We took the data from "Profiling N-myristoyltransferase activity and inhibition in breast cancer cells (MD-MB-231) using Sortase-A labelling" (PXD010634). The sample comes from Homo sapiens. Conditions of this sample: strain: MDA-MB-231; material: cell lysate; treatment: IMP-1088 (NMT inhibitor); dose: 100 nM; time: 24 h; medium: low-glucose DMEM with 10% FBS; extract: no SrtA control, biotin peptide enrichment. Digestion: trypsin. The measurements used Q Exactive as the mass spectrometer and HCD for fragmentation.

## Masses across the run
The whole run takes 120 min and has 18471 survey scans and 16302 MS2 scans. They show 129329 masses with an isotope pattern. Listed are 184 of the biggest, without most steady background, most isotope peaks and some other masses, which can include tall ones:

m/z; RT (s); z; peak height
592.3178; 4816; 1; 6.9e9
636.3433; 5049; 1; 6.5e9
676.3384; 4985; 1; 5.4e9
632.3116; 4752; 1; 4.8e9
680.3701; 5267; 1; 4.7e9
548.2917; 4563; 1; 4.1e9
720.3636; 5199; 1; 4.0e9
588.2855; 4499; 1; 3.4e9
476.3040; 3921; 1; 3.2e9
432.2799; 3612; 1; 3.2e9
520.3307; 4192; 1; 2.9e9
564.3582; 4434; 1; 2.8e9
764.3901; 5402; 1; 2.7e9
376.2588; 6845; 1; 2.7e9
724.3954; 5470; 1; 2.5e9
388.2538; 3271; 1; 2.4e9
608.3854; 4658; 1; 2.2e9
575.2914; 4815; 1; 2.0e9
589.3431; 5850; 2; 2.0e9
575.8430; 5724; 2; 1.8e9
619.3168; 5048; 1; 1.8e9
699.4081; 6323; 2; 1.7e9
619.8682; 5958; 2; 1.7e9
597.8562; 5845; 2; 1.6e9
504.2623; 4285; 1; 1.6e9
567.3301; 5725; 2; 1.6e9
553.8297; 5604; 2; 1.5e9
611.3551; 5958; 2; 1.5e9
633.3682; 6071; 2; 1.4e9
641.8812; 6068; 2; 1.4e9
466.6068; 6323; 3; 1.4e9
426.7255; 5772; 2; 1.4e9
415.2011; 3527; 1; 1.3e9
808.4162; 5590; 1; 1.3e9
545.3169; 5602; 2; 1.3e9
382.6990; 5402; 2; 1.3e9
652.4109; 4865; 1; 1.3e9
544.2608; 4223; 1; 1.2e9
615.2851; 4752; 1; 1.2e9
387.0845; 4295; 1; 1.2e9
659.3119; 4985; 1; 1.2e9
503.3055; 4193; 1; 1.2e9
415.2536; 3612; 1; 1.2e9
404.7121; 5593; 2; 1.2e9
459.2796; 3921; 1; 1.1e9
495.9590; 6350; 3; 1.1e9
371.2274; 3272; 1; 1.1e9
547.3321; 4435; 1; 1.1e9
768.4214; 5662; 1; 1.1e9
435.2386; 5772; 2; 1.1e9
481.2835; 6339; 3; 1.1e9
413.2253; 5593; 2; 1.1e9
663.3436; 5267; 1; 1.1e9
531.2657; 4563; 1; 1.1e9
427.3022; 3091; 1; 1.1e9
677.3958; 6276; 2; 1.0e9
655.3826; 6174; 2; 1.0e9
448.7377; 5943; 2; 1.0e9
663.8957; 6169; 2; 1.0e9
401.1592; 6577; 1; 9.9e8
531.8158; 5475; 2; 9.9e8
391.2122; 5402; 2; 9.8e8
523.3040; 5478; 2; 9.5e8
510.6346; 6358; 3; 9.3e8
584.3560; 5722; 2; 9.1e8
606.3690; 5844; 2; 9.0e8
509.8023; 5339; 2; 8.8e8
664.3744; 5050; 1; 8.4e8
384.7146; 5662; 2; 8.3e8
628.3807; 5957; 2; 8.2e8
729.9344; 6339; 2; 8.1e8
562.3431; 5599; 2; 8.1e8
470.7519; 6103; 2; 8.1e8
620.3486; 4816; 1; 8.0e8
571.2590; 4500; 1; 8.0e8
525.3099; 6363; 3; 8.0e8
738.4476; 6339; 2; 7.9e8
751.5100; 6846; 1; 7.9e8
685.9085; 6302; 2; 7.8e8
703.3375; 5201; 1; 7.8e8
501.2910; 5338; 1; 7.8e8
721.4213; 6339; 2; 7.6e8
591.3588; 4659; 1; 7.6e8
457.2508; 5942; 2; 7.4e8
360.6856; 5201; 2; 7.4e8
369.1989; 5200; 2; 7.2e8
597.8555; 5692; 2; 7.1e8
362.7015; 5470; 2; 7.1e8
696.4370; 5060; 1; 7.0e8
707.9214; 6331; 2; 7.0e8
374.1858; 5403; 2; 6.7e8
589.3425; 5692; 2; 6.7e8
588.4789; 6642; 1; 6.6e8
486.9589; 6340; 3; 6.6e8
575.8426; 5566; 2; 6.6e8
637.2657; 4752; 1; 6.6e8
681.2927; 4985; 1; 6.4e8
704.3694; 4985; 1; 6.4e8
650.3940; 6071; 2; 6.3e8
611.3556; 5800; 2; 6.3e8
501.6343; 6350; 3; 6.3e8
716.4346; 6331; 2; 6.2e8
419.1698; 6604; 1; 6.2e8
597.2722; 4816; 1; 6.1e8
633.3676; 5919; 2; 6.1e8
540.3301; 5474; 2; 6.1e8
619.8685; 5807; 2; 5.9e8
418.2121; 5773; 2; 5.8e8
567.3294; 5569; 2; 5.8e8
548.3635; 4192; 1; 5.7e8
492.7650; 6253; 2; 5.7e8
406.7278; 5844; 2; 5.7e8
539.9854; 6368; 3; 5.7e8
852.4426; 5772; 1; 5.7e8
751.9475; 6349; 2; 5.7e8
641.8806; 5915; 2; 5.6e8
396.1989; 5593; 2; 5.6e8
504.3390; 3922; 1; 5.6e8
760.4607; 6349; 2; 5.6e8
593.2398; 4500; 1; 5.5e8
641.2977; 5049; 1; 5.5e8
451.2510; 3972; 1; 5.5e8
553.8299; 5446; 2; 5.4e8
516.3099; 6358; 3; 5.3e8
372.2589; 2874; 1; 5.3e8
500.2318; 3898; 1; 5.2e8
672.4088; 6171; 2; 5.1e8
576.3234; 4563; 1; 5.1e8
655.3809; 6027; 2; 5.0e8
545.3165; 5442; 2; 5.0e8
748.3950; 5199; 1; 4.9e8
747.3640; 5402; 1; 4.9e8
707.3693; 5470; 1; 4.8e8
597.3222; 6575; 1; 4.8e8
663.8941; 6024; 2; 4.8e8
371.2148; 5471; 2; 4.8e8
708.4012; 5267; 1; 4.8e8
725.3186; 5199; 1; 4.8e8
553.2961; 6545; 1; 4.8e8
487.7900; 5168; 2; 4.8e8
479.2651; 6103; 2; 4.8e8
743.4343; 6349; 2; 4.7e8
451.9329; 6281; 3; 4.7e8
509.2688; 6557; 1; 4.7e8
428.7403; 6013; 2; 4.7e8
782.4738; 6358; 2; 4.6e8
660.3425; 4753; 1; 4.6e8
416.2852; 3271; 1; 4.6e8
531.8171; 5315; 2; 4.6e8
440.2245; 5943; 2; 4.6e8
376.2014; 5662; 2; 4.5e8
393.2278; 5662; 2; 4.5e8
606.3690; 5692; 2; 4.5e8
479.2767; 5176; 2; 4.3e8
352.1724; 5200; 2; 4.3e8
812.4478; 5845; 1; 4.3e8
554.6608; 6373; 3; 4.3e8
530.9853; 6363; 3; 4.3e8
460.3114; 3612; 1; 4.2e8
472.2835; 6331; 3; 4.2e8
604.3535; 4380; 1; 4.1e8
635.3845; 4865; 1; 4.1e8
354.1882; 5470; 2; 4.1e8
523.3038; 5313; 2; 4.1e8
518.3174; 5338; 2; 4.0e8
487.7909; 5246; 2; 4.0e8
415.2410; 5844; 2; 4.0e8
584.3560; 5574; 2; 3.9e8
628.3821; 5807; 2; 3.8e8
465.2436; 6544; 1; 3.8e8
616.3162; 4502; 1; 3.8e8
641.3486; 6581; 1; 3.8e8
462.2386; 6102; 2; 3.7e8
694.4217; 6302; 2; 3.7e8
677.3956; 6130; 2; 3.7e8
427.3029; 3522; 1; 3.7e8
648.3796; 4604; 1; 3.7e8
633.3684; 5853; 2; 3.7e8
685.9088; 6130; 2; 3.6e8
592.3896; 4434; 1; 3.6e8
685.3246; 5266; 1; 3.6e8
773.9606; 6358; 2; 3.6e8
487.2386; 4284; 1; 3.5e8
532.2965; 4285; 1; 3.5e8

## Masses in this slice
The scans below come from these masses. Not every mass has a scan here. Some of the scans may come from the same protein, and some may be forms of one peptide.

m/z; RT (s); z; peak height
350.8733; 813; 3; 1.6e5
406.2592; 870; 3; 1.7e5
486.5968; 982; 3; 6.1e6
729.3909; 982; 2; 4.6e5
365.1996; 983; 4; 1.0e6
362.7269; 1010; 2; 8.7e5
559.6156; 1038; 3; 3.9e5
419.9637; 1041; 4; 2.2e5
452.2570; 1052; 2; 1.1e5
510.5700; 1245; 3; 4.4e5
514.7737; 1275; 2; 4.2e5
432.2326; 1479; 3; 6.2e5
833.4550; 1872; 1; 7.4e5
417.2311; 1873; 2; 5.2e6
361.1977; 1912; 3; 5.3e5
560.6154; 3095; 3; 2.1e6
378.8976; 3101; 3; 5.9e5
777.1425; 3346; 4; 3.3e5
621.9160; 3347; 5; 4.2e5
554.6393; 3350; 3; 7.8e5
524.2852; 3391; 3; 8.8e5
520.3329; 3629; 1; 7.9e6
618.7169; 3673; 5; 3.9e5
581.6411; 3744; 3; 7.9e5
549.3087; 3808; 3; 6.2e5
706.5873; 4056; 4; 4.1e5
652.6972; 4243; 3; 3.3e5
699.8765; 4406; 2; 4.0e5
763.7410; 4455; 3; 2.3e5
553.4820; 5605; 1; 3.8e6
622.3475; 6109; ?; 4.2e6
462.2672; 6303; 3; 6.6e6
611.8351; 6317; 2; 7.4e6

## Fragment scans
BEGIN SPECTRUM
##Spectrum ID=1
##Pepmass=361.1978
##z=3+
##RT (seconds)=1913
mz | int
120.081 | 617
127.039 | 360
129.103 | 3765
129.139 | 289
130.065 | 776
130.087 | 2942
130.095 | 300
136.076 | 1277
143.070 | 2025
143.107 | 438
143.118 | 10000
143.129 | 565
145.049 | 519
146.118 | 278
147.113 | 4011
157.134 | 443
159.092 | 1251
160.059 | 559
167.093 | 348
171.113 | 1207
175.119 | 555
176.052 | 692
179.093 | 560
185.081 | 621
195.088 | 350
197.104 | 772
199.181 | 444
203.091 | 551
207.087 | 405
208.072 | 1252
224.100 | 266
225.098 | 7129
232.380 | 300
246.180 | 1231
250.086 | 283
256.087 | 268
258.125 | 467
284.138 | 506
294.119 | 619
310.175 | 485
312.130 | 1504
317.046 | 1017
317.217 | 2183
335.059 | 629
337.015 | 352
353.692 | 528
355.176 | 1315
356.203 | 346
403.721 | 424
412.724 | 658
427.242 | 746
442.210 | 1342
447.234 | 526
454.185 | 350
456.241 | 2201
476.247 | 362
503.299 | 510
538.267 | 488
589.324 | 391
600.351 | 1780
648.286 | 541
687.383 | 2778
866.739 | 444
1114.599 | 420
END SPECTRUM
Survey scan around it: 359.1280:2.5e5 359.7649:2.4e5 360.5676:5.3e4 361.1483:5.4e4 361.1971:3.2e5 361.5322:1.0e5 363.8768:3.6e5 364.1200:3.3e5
ID: GLSHSPWAVK (99%)
Source protein: Lymphokine-activated killer T-cell-originated protein kinase (PBK, Q96KB5)
Peak identities:
- 129.10: y1-H2O
- 130.09: y1-NH3
- 143.12: a2
- 147.11: y1
- 159.09: W immonium
- 171.11: b2
- 197.10: int(SH-CO)
- 207.09: int(SH-H2O)
- 225.10: int(SH)
- 246.18: y2
- 258.13: int(WA)
- 284.14: int(PW)
- 294.12: int(SHS-H2O)
- 312.13: int(SHS)
- 317.22: y3
- 355.18: int(PWA)
- 403.72: y7-H2O++
- 412.72: y7++
- 442.21: int(SPWA)
- 447.23: y8-H2O++
- 456.24: y8++
- 503.30: y4
- 600.35: y5
- 687.38: y6

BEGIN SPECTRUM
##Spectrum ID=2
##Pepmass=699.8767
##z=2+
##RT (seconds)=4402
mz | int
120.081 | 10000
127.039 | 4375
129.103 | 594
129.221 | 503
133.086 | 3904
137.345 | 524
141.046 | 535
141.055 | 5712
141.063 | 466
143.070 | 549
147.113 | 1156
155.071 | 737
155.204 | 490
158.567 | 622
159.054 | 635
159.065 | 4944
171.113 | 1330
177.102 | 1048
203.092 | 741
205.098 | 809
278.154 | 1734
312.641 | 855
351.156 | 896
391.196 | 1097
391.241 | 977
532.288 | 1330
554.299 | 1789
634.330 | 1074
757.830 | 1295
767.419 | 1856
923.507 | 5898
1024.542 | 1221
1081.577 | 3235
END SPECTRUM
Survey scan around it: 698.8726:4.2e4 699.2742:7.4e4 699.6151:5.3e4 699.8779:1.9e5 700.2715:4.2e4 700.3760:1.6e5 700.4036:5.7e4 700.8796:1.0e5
ID: LGFGTGVNVYLMK (99%)
Source protein: Lymphokine-activated killer T-cell-originated protein kinase (PBK, Q96KB5)
Peak identities:
- 120.08: F immonium
- 129.10: y1-H2O
- 147.11: y1
- 171.11: b2
- 177.10: int(GF-CO)
- 205.10: int(GF)
- 278.15: y2
- 391.24: y3
- 532.29: y10-H2O++
- 554.30: y4
- 634.33: y12-H2O++
- 767.42: y6
- 923.51: y8
- 1024.54: y9
- 1081.58: y10

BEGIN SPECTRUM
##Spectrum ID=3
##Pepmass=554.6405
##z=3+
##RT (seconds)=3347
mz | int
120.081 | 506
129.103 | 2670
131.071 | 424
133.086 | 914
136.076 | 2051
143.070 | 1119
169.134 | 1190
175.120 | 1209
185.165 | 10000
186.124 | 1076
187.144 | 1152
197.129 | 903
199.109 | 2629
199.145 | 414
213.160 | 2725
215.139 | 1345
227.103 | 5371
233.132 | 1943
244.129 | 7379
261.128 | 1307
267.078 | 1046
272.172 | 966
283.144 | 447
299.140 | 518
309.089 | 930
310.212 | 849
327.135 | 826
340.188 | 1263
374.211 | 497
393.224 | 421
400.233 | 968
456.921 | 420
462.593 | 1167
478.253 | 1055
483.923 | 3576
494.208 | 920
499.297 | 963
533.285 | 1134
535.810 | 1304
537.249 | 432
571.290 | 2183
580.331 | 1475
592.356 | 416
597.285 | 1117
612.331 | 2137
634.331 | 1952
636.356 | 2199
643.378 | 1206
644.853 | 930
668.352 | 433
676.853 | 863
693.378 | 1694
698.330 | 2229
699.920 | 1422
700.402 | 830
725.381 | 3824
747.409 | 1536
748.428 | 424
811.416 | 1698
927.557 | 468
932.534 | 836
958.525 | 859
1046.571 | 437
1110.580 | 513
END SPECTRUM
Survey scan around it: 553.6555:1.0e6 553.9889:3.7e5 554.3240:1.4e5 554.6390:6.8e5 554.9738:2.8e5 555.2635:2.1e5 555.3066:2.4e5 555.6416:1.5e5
ID: VIPELNGKLTGM(+15.99)AFR (99%)
Source protein: Glyceraldehyde-3-phosphate dehydrogenase (GAPDH, P04406)
Peak identities:
- 120.08: F immonium
- 175.12: y1
- 185.17: a2
- 213.16: b2
- 299.14: y5++
- 310.21: b3
- 340.19: int(IPE)
- 393.22: y3
- 483.92: y13+++
- 533.29: y5-CH4SO
- 580.33: y11-CH4SO++
- 597.29: y5
- 612.33: y11++
- 634.33: y6-CH4SO
- 644.85: y12-CH4SO++
- 668.35: y12-NH3++
- 676.85: y12++
- 693.38: y13-CH4SO++
- 698.33: y6
- 725.38: y13++
- 811.42: y7
- 932.53: y9-CH4SO
- 1046.57: y10-CH4SO
- 1110.58: y10

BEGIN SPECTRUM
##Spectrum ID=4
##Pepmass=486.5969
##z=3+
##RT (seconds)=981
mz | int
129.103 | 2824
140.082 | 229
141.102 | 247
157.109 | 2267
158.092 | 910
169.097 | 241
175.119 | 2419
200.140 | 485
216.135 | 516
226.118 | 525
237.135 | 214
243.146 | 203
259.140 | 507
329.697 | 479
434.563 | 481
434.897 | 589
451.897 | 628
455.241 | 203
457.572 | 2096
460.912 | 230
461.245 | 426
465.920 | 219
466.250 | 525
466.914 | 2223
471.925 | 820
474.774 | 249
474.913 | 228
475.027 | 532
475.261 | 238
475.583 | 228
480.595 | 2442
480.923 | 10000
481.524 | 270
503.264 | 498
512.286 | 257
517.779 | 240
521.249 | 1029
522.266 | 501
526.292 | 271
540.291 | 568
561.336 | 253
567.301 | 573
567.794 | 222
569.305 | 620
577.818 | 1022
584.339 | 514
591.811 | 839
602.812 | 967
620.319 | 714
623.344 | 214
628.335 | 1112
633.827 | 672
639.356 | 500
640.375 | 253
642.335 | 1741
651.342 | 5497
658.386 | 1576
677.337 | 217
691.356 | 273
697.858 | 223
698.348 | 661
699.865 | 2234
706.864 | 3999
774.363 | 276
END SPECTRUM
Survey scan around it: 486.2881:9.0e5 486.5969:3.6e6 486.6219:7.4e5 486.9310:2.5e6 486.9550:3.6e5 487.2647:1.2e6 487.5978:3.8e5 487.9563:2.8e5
ID: RPAQSVNR(+28.03)GGMTR (85%) or something unlisted (15%)
Source protein: THO complex subunit 4 (ALYREF, Q86V81)
Peak identities:
- 141.10: int(PA-CO)
- 157.11: y1-H2O
- 158.09: y1-NH3
- 169.10: int(PA)
- 175.12: y1
- 237.14: b2-NH3
- 259.14: y2-NH3
- 434.56: y12+++
- 434.90: y12+++ isotope
- 480.60: p-H2O+++
- 480.92: p-NH3+++
- 503.26: y9++
- 517.78: b10-NH3++
- 521.25: y5
- 526.29: b10++
- 540.29: b5
- 567.30: y10++
- 591.81: b11++
- 602.81: y11++
- 633.83: b12-NH3++
- 639.36: b6
- 642.34: b12++
- 651.34: y12++

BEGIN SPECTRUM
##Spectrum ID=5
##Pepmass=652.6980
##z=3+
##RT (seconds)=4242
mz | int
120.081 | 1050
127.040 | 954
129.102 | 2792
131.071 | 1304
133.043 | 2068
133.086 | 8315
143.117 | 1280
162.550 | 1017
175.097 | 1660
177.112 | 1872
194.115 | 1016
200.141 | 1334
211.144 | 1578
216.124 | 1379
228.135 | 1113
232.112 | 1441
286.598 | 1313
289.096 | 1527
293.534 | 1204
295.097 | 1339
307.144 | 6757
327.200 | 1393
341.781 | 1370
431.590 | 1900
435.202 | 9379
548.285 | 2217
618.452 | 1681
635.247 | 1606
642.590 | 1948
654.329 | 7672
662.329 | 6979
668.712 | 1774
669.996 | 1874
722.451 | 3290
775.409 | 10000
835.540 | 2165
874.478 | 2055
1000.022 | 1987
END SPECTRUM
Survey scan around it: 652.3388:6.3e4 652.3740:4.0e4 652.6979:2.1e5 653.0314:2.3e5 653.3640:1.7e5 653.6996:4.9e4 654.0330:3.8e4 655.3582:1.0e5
ID: AKLQPIALSC(+57.02)VLNIGAC(+57.02)K (99%)
Source protein: Peptidyl-prolyl cis-trans isomerase D (PPID, Q08752)
Peak identities:
- 129.10: y1-H2O
- 133.04: C(cam) immonium
- 200.14: b2
- 211.14: int(PI)
- 228.14: int(LN)
- 289.10: int(GAC(+57.02))
- 307.14: y2
- 327.20: int(VLN)
- 435.20: y4
- 548.29: y5
- 662.33: y6
- 722.45: b7
- 775.41: y7
- 835.54: b8
- 874.48: y8

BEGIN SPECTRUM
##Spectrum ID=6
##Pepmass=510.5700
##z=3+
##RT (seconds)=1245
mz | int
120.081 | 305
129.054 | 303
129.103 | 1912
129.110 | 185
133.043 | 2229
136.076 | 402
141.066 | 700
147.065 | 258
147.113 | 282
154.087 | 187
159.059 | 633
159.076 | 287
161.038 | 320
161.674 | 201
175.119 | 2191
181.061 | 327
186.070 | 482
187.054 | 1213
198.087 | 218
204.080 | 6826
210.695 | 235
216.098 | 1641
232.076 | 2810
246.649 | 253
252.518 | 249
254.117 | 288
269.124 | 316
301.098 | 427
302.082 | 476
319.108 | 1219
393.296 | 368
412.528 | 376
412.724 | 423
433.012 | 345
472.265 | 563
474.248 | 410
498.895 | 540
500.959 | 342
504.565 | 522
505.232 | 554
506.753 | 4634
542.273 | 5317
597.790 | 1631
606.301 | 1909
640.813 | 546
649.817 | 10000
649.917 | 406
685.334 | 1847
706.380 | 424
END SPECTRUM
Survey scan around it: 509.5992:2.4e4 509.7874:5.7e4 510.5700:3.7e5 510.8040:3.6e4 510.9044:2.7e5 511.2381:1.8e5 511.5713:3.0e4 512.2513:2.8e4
ID: C(+57.02)ASQAGMTAYGTRR (99%)
Source protein: Calponin-3 (CNN3, Q15417)
Peak identities:
- 133.04: a1
- 136.08: Y immonium
- 141.07: int(AS-H2O)
- 159.08: int(AS)
- 175.12: y1
- 198.09: int(SQ-H2O)
- 204.08: a2
- 216.10: int(SQ)
- 232.08: b2
- 301.10: b3-H2O
- 319.11: b3
- 412.72: y7++
- 472.27: y4-NH3
- 504.57: p-H2O+++
- 506.75: y9++
- 542.27: y10++
- 597.79: y11-NH3++
- 606.30: y11++
- 640.81: y12-H2O++
- 649.82: y12++
- 685.33: y13++

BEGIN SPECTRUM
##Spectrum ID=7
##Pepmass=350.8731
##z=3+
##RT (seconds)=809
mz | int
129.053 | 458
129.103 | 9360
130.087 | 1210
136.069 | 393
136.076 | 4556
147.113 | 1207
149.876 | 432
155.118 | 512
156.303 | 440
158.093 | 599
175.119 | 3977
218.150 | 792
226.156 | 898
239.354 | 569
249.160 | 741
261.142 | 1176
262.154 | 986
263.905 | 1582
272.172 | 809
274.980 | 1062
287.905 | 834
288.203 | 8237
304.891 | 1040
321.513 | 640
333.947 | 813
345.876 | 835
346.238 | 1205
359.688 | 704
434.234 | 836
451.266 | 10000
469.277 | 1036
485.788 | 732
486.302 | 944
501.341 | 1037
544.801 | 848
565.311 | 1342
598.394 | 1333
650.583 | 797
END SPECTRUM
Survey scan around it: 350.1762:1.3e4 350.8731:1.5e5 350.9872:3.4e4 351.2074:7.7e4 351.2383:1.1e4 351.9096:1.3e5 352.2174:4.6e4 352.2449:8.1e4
ID: KKQTNYLR (99%)
Source protein: Cytoplasmic dynein 1 heavy chain 1 (DYNC1H1, Q14204)
Peak identities:
- 129.10: b2++
- 136.08: Y immonium
- 158.09: y1-NH3
- 175.12: y1
- 288.20: y2
- 451.27: y3
- 469.28: b4-NH3
- 486.30: b4
- 565.31: y4

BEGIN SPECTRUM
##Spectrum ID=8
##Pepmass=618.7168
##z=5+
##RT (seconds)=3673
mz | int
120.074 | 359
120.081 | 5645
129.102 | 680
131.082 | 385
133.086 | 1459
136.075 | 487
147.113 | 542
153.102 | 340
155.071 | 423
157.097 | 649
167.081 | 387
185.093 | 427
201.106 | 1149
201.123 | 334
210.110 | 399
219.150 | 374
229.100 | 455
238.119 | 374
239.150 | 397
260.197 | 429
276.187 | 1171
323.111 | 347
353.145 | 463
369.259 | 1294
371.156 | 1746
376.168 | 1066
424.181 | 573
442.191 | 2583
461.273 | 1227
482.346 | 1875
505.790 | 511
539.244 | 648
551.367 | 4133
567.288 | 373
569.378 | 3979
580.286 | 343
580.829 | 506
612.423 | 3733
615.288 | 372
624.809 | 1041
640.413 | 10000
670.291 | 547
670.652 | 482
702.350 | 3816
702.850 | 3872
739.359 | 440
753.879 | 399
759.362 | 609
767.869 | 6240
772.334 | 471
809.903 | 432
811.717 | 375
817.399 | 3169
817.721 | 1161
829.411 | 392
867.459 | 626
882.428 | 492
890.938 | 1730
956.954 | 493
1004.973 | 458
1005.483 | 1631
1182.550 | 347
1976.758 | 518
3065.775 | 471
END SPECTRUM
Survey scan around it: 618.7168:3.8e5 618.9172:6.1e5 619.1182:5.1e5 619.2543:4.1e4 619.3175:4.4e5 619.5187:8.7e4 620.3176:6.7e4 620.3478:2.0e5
ID: RVIISAPSADAPMFVMGVNHEKYDNSLK (99%)
Source protein: Glyceraldehyde-3-phosphate dehydrogenase (GAPDH, P04406)
Peak identities:
- 120.08: b2-NH3++
- 129.10: y1-H2O
- 136.08: Y immonium
- 147.11: y1
- 157.10: int(GV)
- 167.08: int(PS-H2O)
- 185.09: int(PS)
- 201.11: int(PM-CO)
- 201.12: int(IS)
- 229.10: int(PM)
- 239.15: b2-NH3
- 260.20: y2
- 276.19: b5-H2O++
- 369.26: b3
- 371.16: int(PSAD)
- 376.17: int(PMF)
- 442.19: int(PSADA)
- 461.27: y4
- 482.35: b4
- 505.79: b10++
- 539.24: int(PSADAP)
- 551.37: b5-H2O
- 567.29: y9++
- 569.38: b5
- 580.83: b12-H2O++
- 612.42: a6
- 640.41: b6
- 702.35: y12++
- 702.85: y12++ isotope
- 739.36: y6
- 759.36: y13-NH3++
- 767.87: y13++
- 817.40: y14++
- 867.46: y7
- 882.43: y15-NH3++
- 890.94: y15++

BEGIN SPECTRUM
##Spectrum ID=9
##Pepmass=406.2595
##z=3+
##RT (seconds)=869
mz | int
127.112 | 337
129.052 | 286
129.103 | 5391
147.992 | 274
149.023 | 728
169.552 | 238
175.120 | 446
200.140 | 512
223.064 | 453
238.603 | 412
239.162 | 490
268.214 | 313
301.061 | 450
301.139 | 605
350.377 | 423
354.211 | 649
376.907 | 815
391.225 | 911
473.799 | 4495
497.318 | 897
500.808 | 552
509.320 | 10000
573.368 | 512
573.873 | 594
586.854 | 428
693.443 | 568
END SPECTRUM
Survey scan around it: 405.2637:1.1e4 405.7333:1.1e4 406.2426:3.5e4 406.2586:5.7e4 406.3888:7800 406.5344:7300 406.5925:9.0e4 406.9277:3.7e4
ID: AKAPRPVPKPR (99%)
Source protein: Multivesicular body subunit 12A (MVB12A, Q96EY5)
Peak identities:
- 175.12: y1
- 200.14: b2
- 473.80: y8++
- 497.32: y4
- 500.81: y9-NH3++
- 509.32: y9++
- 573.37: y10++
- 573.87: y10++ isotope
- 693.44: y6

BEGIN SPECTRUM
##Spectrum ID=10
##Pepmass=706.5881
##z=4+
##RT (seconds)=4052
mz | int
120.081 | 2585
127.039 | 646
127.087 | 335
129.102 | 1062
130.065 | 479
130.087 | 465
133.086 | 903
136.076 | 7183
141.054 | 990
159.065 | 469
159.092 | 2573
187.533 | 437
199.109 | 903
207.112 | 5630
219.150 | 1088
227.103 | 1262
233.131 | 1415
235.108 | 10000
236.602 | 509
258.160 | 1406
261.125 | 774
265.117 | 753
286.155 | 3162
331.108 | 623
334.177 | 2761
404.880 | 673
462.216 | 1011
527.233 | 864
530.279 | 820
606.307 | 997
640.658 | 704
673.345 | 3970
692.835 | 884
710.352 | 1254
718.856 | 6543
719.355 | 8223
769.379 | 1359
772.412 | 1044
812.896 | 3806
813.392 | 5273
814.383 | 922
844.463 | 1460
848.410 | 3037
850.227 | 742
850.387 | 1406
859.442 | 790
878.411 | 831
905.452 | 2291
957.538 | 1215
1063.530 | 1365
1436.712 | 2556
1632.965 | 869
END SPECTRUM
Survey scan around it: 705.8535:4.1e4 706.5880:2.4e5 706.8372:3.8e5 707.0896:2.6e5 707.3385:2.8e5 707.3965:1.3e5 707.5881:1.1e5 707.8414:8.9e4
ID: YAVWFGGSM(+15.99)LASTPEFYQVC(+57.02)HTKK (90%)
Source protein: Actin-related protein 3 (ACTR3, P61158)
Peak identities:
- 120.08: F immonium
- 129.10: y1-H2O
- 130.09: y1-NH3
- 136.08: Y immonium
- 159.09: W immonium
- 199.11: int(TP)
- 207.11: a2
- 227.10: int(PE)
- 233.13: int(M(+15.99)L-CO)
- 235.11: b2
- 258.16: int(VW-CO)
- 261.13: int(M(+15.99)L)
- 286.16: int(VW)
- 334.18: b3
- 673.35: y5
- 718.86: y11++
- 719.36: y11++ isotope
- 769.38: y12++
- 772.41: y6
- 812.90: y13++
- 813.39: y13++ isotope
- 848.41: y14++
- 850.39: b8-H2O
- 1063.53: y8
- 1436.71: y11

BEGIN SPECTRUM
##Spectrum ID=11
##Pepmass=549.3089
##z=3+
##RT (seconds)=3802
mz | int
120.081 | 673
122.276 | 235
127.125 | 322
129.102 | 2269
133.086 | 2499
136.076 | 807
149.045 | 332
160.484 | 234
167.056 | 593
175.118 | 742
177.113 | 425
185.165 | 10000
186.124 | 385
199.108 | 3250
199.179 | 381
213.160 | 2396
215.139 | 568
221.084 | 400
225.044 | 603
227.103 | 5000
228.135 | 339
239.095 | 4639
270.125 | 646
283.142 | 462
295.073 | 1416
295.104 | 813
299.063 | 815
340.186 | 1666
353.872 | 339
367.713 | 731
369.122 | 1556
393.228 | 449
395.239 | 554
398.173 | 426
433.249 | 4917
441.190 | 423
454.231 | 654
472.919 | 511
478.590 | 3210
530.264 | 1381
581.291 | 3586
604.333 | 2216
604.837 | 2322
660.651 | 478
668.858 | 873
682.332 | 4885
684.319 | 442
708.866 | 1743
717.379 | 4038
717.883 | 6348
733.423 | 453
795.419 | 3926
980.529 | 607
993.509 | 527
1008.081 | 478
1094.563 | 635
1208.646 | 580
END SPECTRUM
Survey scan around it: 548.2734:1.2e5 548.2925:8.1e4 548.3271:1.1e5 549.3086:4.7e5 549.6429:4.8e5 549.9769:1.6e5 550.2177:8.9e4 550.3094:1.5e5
Compared with scan 3, the neutral mass is about 15.99 Da lighter. Shared peaks include that scan's b2, y1 and y3. Shifted by that mass, divided by the ion's charge: scan 3's y5 to 581.29, y6 to 682.33, y7 to 795.42, y10 to 1094.56, y11++ to 604.33.
ID: VIPELNGKLTGMAFR (99%)
Source protein: Glyceraldehyde-3-phosphate dehydrogenase (GAPDH, P04406)
Peak identities:
- 120.08: F immonium
- 175.12: y1
- 185.17: a2
- 213.16: b2
- 340.19: int(IPE)
- 393.23: y3
- 454.23: int(PELN)
- 478.59: y13+++
- 581.29: y5
- 604.33: y11++
- 604.84: y11++ isotope
- 668.86: y12++
- 682.33: y6
- 708.87: y13-NH3++
- 717.38: y13++
- 717.88: y13++ isotope
- 795.42: y7
- 980.53: y9
- 1094.56: y10

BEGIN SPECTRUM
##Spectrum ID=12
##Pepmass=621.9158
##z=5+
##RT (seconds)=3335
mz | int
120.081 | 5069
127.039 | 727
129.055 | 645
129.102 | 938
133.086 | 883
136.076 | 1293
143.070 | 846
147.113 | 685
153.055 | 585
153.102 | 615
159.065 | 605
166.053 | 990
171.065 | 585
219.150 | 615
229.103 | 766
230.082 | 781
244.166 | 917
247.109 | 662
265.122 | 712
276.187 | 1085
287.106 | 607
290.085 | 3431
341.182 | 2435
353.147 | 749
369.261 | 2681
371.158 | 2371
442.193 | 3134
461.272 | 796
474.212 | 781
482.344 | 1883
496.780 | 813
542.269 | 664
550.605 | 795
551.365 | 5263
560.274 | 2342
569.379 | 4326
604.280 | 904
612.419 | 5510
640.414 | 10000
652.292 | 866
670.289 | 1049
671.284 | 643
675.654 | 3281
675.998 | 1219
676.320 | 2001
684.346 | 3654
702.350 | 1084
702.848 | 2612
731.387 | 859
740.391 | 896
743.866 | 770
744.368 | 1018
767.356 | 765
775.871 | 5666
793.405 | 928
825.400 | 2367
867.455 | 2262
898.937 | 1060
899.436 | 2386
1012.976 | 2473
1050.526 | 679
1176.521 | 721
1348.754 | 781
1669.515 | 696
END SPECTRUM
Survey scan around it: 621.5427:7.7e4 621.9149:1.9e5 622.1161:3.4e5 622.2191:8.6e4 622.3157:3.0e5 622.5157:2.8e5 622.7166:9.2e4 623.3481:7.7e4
Against scan 8, the neutral mass is about 15.99 Da heavier. Shared peaks include that scan's b3, b4, b5, b6, y1, y4, y7 and y12++. Moved by the same mass, divided by the ion's charge: that scan's y13++ to 775.87, y14++ to 825.40, y15++ to 898.94.
ID: RVIISAPSADAPMFVM(+15.99)GVNHEKYDNSLK (90%)
Source protein: Glyceraldehyde-3-phosphate dehydrogenase (GAPDH, P04406)
Peak identities:
- 120.08: b2-NH3++
- 129.10: y1-H2O
- 136.08: Y immonium
- 147.11: y1
- 229.10: int(PM)
- 247.11: int(VM(+15.99))
- 276.19: b5-H2O++
- 369.26: b3
- 371.16: int(PSAD)
- 442.19: int(PSADA)
- 461.27: y4
- 482.34: b4
- 496.78: b10-H2O++
- 550.61: y14+++
- 551.37: b5-H2O
- 569.38: b5
- 612.42: a6
- 640.41: b6
- 675.65: y17+++
- 702.35: y12++
- 743.87: y13-CH4SO++
- 744.37: y13-CH4SO++ isotope
- 767.36: y13-NH3++
- 775.87: y13++
- 793.41: y14-CH4SO++
- 825.40: y14++
- 867.46: y7
- 898.94: y15++
- 1012.98: y17++

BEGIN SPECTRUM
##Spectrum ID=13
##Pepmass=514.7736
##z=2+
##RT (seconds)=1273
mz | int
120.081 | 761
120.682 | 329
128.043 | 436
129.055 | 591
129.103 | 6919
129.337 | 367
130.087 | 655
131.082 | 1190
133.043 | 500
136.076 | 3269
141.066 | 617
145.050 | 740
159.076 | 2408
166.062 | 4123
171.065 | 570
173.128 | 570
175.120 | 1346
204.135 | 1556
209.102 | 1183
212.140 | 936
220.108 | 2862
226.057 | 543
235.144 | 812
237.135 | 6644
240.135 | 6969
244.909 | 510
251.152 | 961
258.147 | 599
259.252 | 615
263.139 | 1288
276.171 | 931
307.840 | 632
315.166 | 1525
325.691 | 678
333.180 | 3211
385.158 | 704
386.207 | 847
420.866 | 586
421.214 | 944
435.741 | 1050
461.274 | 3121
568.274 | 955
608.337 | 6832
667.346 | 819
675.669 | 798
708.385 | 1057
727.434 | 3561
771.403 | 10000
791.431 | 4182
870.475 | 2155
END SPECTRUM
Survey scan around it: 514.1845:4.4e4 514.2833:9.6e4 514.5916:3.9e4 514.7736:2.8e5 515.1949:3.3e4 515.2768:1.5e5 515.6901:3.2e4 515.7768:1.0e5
ID: GTVYFKEGK (99%)
Source protein: Peptidyl-prolyl cis-trans isomerase FKBP4 (FKBP4, Q02790)
Peak identities:
- 120.08: F immonium
- 129.10: y1-H2O
- 130.09: y1-NH3
- 131.08: a2
- 136.08: Y immonium
- 141.07: b2-H2O
- 159.08: b2
- 204.14: y2
- 235.14: int(VY-CO)
- 240.14: b3-H2O
- 258.15: b3
- 263.14: int(VY)
- 276.17: int(FK)
- 315.17: y3-H2O
- 333.18: y3
- 386.21: y6++
- 421.21: b4
- 435.74: y7++
- 461.27: y4
- 568.27: b5
- 608.34: y5
- 771.40: y6
- 870.48: y7

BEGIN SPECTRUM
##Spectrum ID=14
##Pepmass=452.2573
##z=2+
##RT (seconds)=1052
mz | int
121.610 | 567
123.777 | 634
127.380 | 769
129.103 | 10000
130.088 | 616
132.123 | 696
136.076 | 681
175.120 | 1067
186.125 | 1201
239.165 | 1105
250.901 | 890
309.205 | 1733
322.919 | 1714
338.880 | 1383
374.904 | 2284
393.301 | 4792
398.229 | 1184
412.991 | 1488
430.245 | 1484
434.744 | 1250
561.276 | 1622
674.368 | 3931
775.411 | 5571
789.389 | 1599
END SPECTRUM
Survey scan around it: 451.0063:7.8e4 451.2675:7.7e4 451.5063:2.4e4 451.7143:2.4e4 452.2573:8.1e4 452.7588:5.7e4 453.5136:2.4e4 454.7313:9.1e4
ID: KTIMPGTR (99%)
Source protein: Four and a half LIM domains protein 2 (FHL2, Q14192)
Peak identities:
- 175.12: y1
- 430.25: y4
- 561.28: y5
- 674.37: y6
- 775.41: y7

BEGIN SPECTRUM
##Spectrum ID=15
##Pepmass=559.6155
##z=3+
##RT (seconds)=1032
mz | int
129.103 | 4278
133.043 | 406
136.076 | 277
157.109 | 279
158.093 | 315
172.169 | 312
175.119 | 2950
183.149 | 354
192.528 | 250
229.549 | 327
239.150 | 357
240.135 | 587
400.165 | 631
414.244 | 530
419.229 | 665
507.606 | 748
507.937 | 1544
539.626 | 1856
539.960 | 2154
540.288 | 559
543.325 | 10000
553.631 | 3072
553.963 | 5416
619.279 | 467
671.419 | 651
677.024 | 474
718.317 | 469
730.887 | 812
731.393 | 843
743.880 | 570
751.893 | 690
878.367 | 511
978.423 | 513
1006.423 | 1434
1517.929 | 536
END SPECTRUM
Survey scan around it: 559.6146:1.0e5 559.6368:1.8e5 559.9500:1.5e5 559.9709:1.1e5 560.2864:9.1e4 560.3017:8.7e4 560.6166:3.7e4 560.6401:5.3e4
ID: RGSLC(+57.02)SGC(+57.02)QKPITGR (90%)
Source protein: Paxillin (PXN, P49023)
Peak identities:
- 133.04: C(cam) immonium
- 157.11: y1-H2O
- 158.09: y1-NH3
- 175.12: y1
- 414.24: b4
- 543.33: y5
- 671.42: y6
- 718.32: b7
- 878.37: b8
- 978.42: a9
- 1006.42: b9

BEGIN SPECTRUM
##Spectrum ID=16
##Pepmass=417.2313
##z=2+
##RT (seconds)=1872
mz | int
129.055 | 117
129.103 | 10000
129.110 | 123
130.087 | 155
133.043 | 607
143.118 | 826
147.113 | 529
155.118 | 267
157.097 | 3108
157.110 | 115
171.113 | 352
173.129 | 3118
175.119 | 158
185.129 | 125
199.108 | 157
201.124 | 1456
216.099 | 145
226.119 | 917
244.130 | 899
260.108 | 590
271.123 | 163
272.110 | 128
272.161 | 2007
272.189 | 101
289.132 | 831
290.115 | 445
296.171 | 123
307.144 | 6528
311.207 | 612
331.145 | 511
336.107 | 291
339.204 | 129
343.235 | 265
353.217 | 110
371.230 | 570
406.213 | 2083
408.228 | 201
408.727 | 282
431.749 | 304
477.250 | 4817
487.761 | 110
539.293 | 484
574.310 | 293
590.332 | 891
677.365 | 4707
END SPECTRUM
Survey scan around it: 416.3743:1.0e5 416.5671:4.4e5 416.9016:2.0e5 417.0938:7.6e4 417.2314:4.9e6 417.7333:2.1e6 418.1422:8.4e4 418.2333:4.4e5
ID: KEGIVC(+57.02)K (85%) or something unlisted (15%)
Source protein: Coiled-coil domain-containing protein 80 (CCDC80, Q76M96)
Peak identities:
- 129.10: y1-H2O
- 130.09: y1-NH3
- 133.04: C(cam) immonium
- 147.11: y1
- 289.13: y2-H2O
- 290.12: y2-NH3
- 307.14: y2
- 406.21: y3
- 408.23: p-H2O++

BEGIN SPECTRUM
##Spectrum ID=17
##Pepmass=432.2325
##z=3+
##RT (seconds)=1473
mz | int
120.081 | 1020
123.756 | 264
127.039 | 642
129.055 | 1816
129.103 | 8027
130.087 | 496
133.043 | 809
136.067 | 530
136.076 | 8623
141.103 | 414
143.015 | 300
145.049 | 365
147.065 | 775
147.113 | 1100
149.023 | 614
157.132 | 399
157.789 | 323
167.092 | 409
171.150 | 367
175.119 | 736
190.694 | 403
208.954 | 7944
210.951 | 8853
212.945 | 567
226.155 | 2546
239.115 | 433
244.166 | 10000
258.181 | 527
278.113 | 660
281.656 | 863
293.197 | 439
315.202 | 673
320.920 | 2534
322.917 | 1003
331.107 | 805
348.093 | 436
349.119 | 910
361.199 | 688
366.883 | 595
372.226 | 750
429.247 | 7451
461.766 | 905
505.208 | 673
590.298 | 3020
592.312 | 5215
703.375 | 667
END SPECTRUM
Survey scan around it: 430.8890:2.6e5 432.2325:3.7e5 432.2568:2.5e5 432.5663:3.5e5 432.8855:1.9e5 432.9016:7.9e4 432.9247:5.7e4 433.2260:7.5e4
ID: LKSTC(+57.02)IYGGAPK (99%)
Source protein: Probable ATP-dependent RNA helicase DDX5 (DDX5, P17844) (or a close relative)
Peak identities:
- 129.10: y1-H2O
- 130.09: y1-NH3
- 133.04: C(cam) immonium
- 136.08: Y immonium
- 147.11: y1
- 226.16: y2-H2O
- 244.17: y2
- 278.11: int(YGG)
- 315.20: y3
- 331.11: int(STC(+57.02)-H2O)
- 349.12: int(STC(+57.02))
- 372.23: y4
- 429.25: y5
- 590.30: b5
- 592.31: y6
- 703.38: b6

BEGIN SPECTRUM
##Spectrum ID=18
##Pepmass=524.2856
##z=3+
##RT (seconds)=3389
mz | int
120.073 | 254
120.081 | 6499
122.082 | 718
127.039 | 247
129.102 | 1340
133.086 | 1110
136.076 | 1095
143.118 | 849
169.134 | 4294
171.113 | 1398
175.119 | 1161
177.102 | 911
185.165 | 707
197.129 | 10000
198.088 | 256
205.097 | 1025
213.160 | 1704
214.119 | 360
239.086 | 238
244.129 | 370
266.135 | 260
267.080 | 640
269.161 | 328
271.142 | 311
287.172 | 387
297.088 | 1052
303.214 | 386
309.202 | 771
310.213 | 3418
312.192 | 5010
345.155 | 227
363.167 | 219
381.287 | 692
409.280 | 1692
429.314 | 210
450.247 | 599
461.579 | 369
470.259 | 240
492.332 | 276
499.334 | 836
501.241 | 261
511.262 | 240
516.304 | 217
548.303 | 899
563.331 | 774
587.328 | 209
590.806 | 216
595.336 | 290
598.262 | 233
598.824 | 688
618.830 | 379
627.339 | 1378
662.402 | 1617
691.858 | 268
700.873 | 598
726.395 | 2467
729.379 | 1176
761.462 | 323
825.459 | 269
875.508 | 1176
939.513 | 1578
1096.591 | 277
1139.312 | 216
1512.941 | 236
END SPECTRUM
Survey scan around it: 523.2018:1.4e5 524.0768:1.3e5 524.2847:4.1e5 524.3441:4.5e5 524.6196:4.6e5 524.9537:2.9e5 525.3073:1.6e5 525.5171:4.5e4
Relative to scan 2, this peptide measures about 172.10 Da heavier. Shared peaks include that scan's b2. Shifted by that mass: scan 2's y2 to 450.25 (y3 here), y3 to 563.33 (y4 here), y4 to 726.40 (y5 here), y6 to 939.51 (y7 here).
ID: LGFGTGVNVYLM(+15.99)KR (99%)
Source protein: Lymphokine-activated killer T-cell-originated protein kinase (PBK, Q96KB5)
Peak identities:
- 120.08: F immonium
- 136.08: Y immonium
- 143.12: a2
- 171.11: b2
- 175.12: y1
- 271.14: int(GVN)
- 303.21: y2
- 363.17: int(GFGT)
- 450.25: y3
- 470.26: y7++
- 499.33: y4-CH4SO
- 516.30: y9-CH4SO++
- 548.30: y9++
- 563.33: y4
- 595.34: y11-CH4SO++
- 598.82: y10++
- 618.83: y11-NH3++
- 627.34: y11++
- 662.40: y5-CH4SO
- 691.86: y12-H2O++
- 700.87: y12++
- 726.40: y5
- 729.38: y13++
- 761.46: y6-CH4SO
- 825.46: y6
- 875.51: y7-CH4SO
- 939.51: y7

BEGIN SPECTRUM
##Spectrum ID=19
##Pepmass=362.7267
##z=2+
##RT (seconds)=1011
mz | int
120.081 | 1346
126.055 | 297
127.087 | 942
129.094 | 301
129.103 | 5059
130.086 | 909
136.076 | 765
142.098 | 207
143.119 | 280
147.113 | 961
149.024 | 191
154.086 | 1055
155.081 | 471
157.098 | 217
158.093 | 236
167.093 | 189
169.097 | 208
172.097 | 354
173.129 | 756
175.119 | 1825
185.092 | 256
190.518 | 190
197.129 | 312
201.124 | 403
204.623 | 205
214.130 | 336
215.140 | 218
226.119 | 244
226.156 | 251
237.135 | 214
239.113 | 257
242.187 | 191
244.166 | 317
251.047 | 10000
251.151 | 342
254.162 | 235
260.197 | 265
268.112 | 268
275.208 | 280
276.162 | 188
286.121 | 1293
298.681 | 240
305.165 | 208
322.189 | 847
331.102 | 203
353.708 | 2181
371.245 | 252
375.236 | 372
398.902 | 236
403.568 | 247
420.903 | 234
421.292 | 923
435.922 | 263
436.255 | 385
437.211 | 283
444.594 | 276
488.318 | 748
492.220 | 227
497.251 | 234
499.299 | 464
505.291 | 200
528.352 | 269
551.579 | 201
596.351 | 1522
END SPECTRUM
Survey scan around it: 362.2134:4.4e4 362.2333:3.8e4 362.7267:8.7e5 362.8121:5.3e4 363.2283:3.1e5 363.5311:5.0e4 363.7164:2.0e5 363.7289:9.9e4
ID: KPPAVGR (80%) or something unlisted (20%)
Source protein: Dehydrodolichyl diphosphate synthase complex subunit NUS1 (NUS1, Q96E22), if the peptide is right
Peak identities:
- 158.09: y1-NH3
- 175.12: y1
- 214.13: y2-H2O
- 226.16: b2
- 298.68: y6++
- 499.30: y5
- 596.35: y6

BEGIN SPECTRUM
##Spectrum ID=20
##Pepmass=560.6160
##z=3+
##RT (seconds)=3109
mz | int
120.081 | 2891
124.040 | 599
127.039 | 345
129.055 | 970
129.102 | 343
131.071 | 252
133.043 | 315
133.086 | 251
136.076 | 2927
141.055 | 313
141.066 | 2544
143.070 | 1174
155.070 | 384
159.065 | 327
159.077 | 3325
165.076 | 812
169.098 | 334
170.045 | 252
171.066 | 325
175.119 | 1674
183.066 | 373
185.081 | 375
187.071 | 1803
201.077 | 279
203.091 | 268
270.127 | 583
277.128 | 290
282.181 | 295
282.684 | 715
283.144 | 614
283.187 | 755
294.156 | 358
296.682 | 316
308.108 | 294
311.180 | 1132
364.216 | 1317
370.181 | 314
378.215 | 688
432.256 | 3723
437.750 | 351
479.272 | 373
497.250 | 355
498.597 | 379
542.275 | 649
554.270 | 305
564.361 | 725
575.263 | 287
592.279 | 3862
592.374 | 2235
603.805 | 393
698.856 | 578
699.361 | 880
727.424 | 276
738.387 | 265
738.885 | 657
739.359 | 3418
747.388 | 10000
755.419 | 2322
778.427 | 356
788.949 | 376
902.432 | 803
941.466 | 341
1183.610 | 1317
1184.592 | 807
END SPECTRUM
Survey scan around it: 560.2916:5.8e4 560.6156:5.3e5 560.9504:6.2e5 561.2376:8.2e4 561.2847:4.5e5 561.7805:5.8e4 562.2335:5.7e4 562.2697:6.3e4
ID: GEPGRPALYFC(+57.02)GSIR (99%)
Source protein: 5-hydroxymethyl-dUMP N-hydrolase (DNPH1, O43598)
Peak identities:
- 120.08: F immonium
- 133.04: C(cam) immonium
- 136.08: Y immonium
- 159.08: a2
- 169.10: int(PA)
- 175.12: y1
- 187.07: b2
- 282.18: int(PAL)
- 308.11: int(FC(+57.02))
- 311.18: int(PGR)
- 370.18: y6++
- 432.26: y4
- 479.27: int(PGRPA)
- 497.25: b5
- 498.60: y13+++
- 575.26: y5-NH3
- 592.28: y5
- 698.86: y12++
- 699.36: y12++ isotope
- 738.39: y13-H2O++
- 738.89: y13-NH3++
- 739.36: y6
- 747.39: y13++
- 778.43: b8
- 902.43: y7
- 941.47: b9
- 1183.61: y10

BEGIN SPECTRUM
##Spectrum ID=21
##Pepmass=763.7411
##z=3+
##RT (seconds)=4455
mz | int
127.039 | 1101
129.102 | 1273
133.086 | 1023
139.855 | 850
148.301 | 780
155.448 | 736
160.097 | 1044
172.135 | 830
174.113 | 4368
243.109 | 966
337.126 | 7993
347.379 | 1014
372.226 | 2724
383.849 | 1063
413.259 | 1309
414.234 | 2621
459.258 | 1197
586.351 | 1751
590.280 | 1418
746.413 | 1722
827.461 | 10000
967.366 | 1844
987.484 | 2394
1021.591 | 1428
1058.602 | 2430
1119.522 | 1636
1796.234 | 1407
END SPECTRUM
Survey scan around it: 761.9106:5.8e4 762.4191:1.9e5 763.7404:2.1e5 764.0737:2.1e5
ID: GAIKFVLSGANIMC(+57.02)PGLTSPGAK (90%)
Source protein: Malignant T-cell-amplified sequence 1 (MCTS1, Q9ULC4) (or a close relative)
Peak identities:
- 129.10: y1-H2O
- 243.11: int(GAN)
- 372.23: y4
- 414.23: y9++
- 459.26: y5
- 586.35: b12++
- 827.46: y9
- 987.48: y10
- 1058.60: b11

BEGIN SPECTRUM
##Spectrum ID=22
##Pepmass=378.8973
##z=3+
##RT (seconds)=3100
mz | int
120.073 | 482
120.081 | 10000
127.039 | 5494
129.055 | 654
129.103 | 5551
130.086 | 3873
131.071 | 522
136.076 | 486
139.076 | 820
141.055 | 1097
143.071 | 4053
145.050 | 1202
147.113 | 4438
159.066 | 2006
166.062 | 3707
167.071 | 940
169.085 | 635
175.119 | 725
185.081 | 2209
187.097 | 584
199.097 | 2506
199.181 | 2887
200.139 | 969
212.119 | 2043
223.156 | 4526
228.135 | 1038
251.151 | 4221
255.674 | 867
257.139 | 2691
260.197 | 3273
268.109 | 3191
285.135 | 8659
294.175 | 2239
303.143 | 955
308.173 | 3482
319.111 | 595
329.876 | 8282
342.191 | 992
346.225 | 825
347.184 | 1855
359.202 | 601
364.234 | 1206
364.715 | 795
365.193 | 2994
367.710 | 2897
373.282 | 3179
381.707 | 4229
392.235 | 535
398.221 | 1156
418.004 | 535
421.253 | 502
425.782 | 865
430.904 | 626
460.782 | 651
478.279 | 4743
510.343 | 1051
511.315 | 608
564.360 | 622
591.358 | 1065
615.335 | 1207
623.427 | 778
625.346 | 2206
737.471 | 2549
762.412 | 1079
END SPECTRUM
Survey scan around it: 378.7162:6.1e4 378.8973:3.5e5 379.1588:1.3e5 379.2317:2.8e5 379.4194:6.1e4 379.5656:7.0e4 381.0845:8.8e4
ID: FHINIHILK (99%)
Source protein: TNF receptor-associated factor 6 (TRAF6, Q9Y4K3)
Peak identities:
- 120.08: F immonium
- 129.10: y1-H2O
- 130.09: y1-NH3
- 143.07: b2++
- 147.11: y1
- 255.67: y4++
- 257.14: a2
- 260.20: y2
- 285.14: b2
- 329.88: y8+++
- 364.23: int(IHI)
- 365.19: int(HIN)
- 373.28: y3
- 381.71: b6++
- 398.22: b3
- 425.78: y7++
- 478.28: int(HINI)
- 510.34: y4
- 623.43: y5
- 625.35: b5
- 737.47: y6
- 762.41: b6

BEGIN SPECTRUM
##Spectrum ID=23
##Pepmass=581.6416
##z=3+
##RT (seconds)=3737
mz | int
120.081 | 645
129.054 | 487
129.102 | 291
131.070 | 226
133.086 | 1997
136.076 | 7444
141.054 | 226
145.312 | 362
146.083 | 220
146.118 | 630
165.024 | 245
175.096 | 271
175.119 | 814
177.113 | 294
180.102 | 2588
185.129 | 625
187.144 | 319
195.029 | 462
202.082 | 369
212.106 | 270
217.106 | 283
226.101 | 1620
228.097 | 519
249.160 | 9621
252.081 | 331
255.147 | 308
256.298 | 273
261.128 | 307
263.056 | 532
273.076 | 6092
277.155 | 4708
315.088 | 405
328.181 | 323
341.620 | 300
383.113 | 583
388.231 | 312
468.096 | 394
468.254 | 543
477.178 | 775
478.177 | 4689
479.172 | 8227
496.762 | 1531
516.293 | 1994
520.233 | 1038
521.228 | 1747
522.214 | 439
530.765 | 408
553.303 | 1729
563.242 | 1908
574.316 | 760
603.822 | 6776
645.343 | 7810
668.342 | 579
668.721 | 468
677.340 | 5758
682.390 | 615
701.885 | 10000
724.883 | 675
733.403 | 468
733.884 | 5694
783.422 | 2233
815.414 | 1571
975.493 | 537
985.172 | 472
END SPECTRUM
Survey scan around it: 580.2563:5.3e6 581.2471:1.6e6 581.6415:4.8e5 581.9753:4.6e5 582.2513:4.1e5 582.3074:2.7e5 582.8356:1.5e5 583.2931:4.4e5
ID: LYIM(+15.99)TLGC(+57.02)LAPYRR (99%)
Source protein: N-alpha-acetyltransferase 50 (NAA50, Q9GZZ1)
Peak identities:
- 136.08: Y immonium
- 175.12: y1
- 185.13: int(LA)
- 249.16: a2
- 261.13: int(IM(+15.99))
- 277.16: b2
- 388.23: y6++
- 468.25: y7++
- 496.76: y8++
- 553.30: y9++
- 574.32: y4-NH3
- 603.82: y10++
- 645.34: y5-NH3
- 668.34: y11-H2O++
- 677.34: y11++
- 701.89: y12-CH4SO++
- 724.88: y12-H2O++
- 733.40: b6-H2O
- 733.88: y12++
- 783.42: y13-CH4SO++
- 815.41: y13++
- 975.49: y8-NH3

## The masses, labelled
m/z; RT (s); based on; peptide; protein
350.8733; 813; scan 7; KKQTNYLR; DYNC1H1
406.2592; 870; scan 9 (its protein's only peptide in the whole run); AKAPRPVPKPR; MVB12A (rests on one peptide)
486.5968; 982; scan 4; RPAQSVNR(+28.03)GGMTR; ALYREF
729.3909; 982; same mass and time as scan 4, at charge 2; RPAQSVNR(+28.03)GGMTR; ALYREF
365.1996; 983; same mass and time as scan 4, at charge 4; RPAQSVNR(+28.03)GGMTR; ALYREF
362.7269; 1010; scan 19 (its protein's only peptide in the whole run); KPPAVGR (uncertain); NUS1, if the peptide is right (rests on one peptide)
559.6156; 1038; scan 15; RGSLC(+57.02)SGC(+57.02)QKPITGR; PXN
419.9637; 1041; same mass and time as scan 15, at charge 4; RGSLC(+57.02)SGC(+57.02)QKPITGR; PXN
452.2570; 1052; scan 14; KTIMPGTR; FHL2
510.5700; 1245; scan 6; C(+57.02)ASQAGMTAYGTRR; CNN3
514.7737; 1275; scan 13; GTVYFKEGK; FKBP4
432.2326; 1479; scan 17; LKSTC(+57.02)IYGGAPK; DDX5 (or a close relative)
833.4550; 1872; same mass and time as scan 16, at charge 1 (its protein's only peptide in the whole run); KEGIVC(+57.02)K; CCDC80 (rests on one peptide)
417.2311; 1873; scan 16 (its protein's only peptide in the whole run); KEGIVC(+57.02)K; CCDC80 (rests on one peptide)
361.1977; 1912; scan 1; GLSHSPWAVK; PBK
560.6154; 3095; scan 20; GEPGRPALYFC(+57.02)GSIR; DNPH1
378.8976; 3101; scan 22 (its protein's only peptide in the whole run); FHINIHILK; TRAF6 (rests on one peptide)
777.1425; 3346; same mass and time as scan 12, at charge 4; RVIISAPSADAPMFVM(+15.99)GVNHEKYDNSLK; GAPDH
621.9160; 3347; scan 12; RVIISAPSADAPMFVM(+15.99)GVNHEKYDNSLK; GAPDH
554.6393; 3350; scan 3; VIPELNGKLTGM(+15.99)AFR; GAPDH
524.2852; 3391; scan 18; LGFGTGVNVYLM(+15.99)KR; PBK
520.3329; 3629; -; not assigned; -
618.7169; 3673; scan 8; RVIISAPSADAPMFVMGVNHEKYDNSLK; GAPDH
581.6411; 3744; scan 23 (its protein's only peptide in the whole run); LYIM(+15.99)TLGC(+57.02)LAPYRR; NAA50 (rests on one peptide)
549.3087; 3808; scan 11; VIPELNGKLTGMAFR; GAPDH
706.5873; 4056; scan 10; YAVWFGGSM(+15.99)LASTPEFYQVC(+57.02)HTKK; ACTR3
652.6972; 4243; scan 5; AKLQPIALSC(+57.02)VLNIGAC(+57.02)K; PPID
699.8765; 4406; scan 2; LGFGTGVNVYLMK; PBK
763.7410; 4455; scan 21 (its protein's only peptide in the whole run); GAIKFVLSGANIMC(+57.02)PGLTSPGAK; MCTS1 (or a close relative) (rests on one peptide)
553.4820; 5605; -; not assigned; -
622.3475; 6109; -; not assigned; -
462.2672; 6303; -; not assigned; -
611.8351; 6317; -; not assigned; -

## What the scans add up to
- Scans 1, 2 and 18: 3 peptides of Lymphokine-activated killer T-cell-originated protein kinase (PBK, Q96KB5). These scans cover residues 38-51 and 55-64 of its 322 residues.
- Scans 3, 8, 11 and 12: 2 peptides of Glyceraldehyde-3-phosphate dehydrogenase (GAPDH, P04406). These scans cover residues 118-145 and 220-234 of its 335 residues.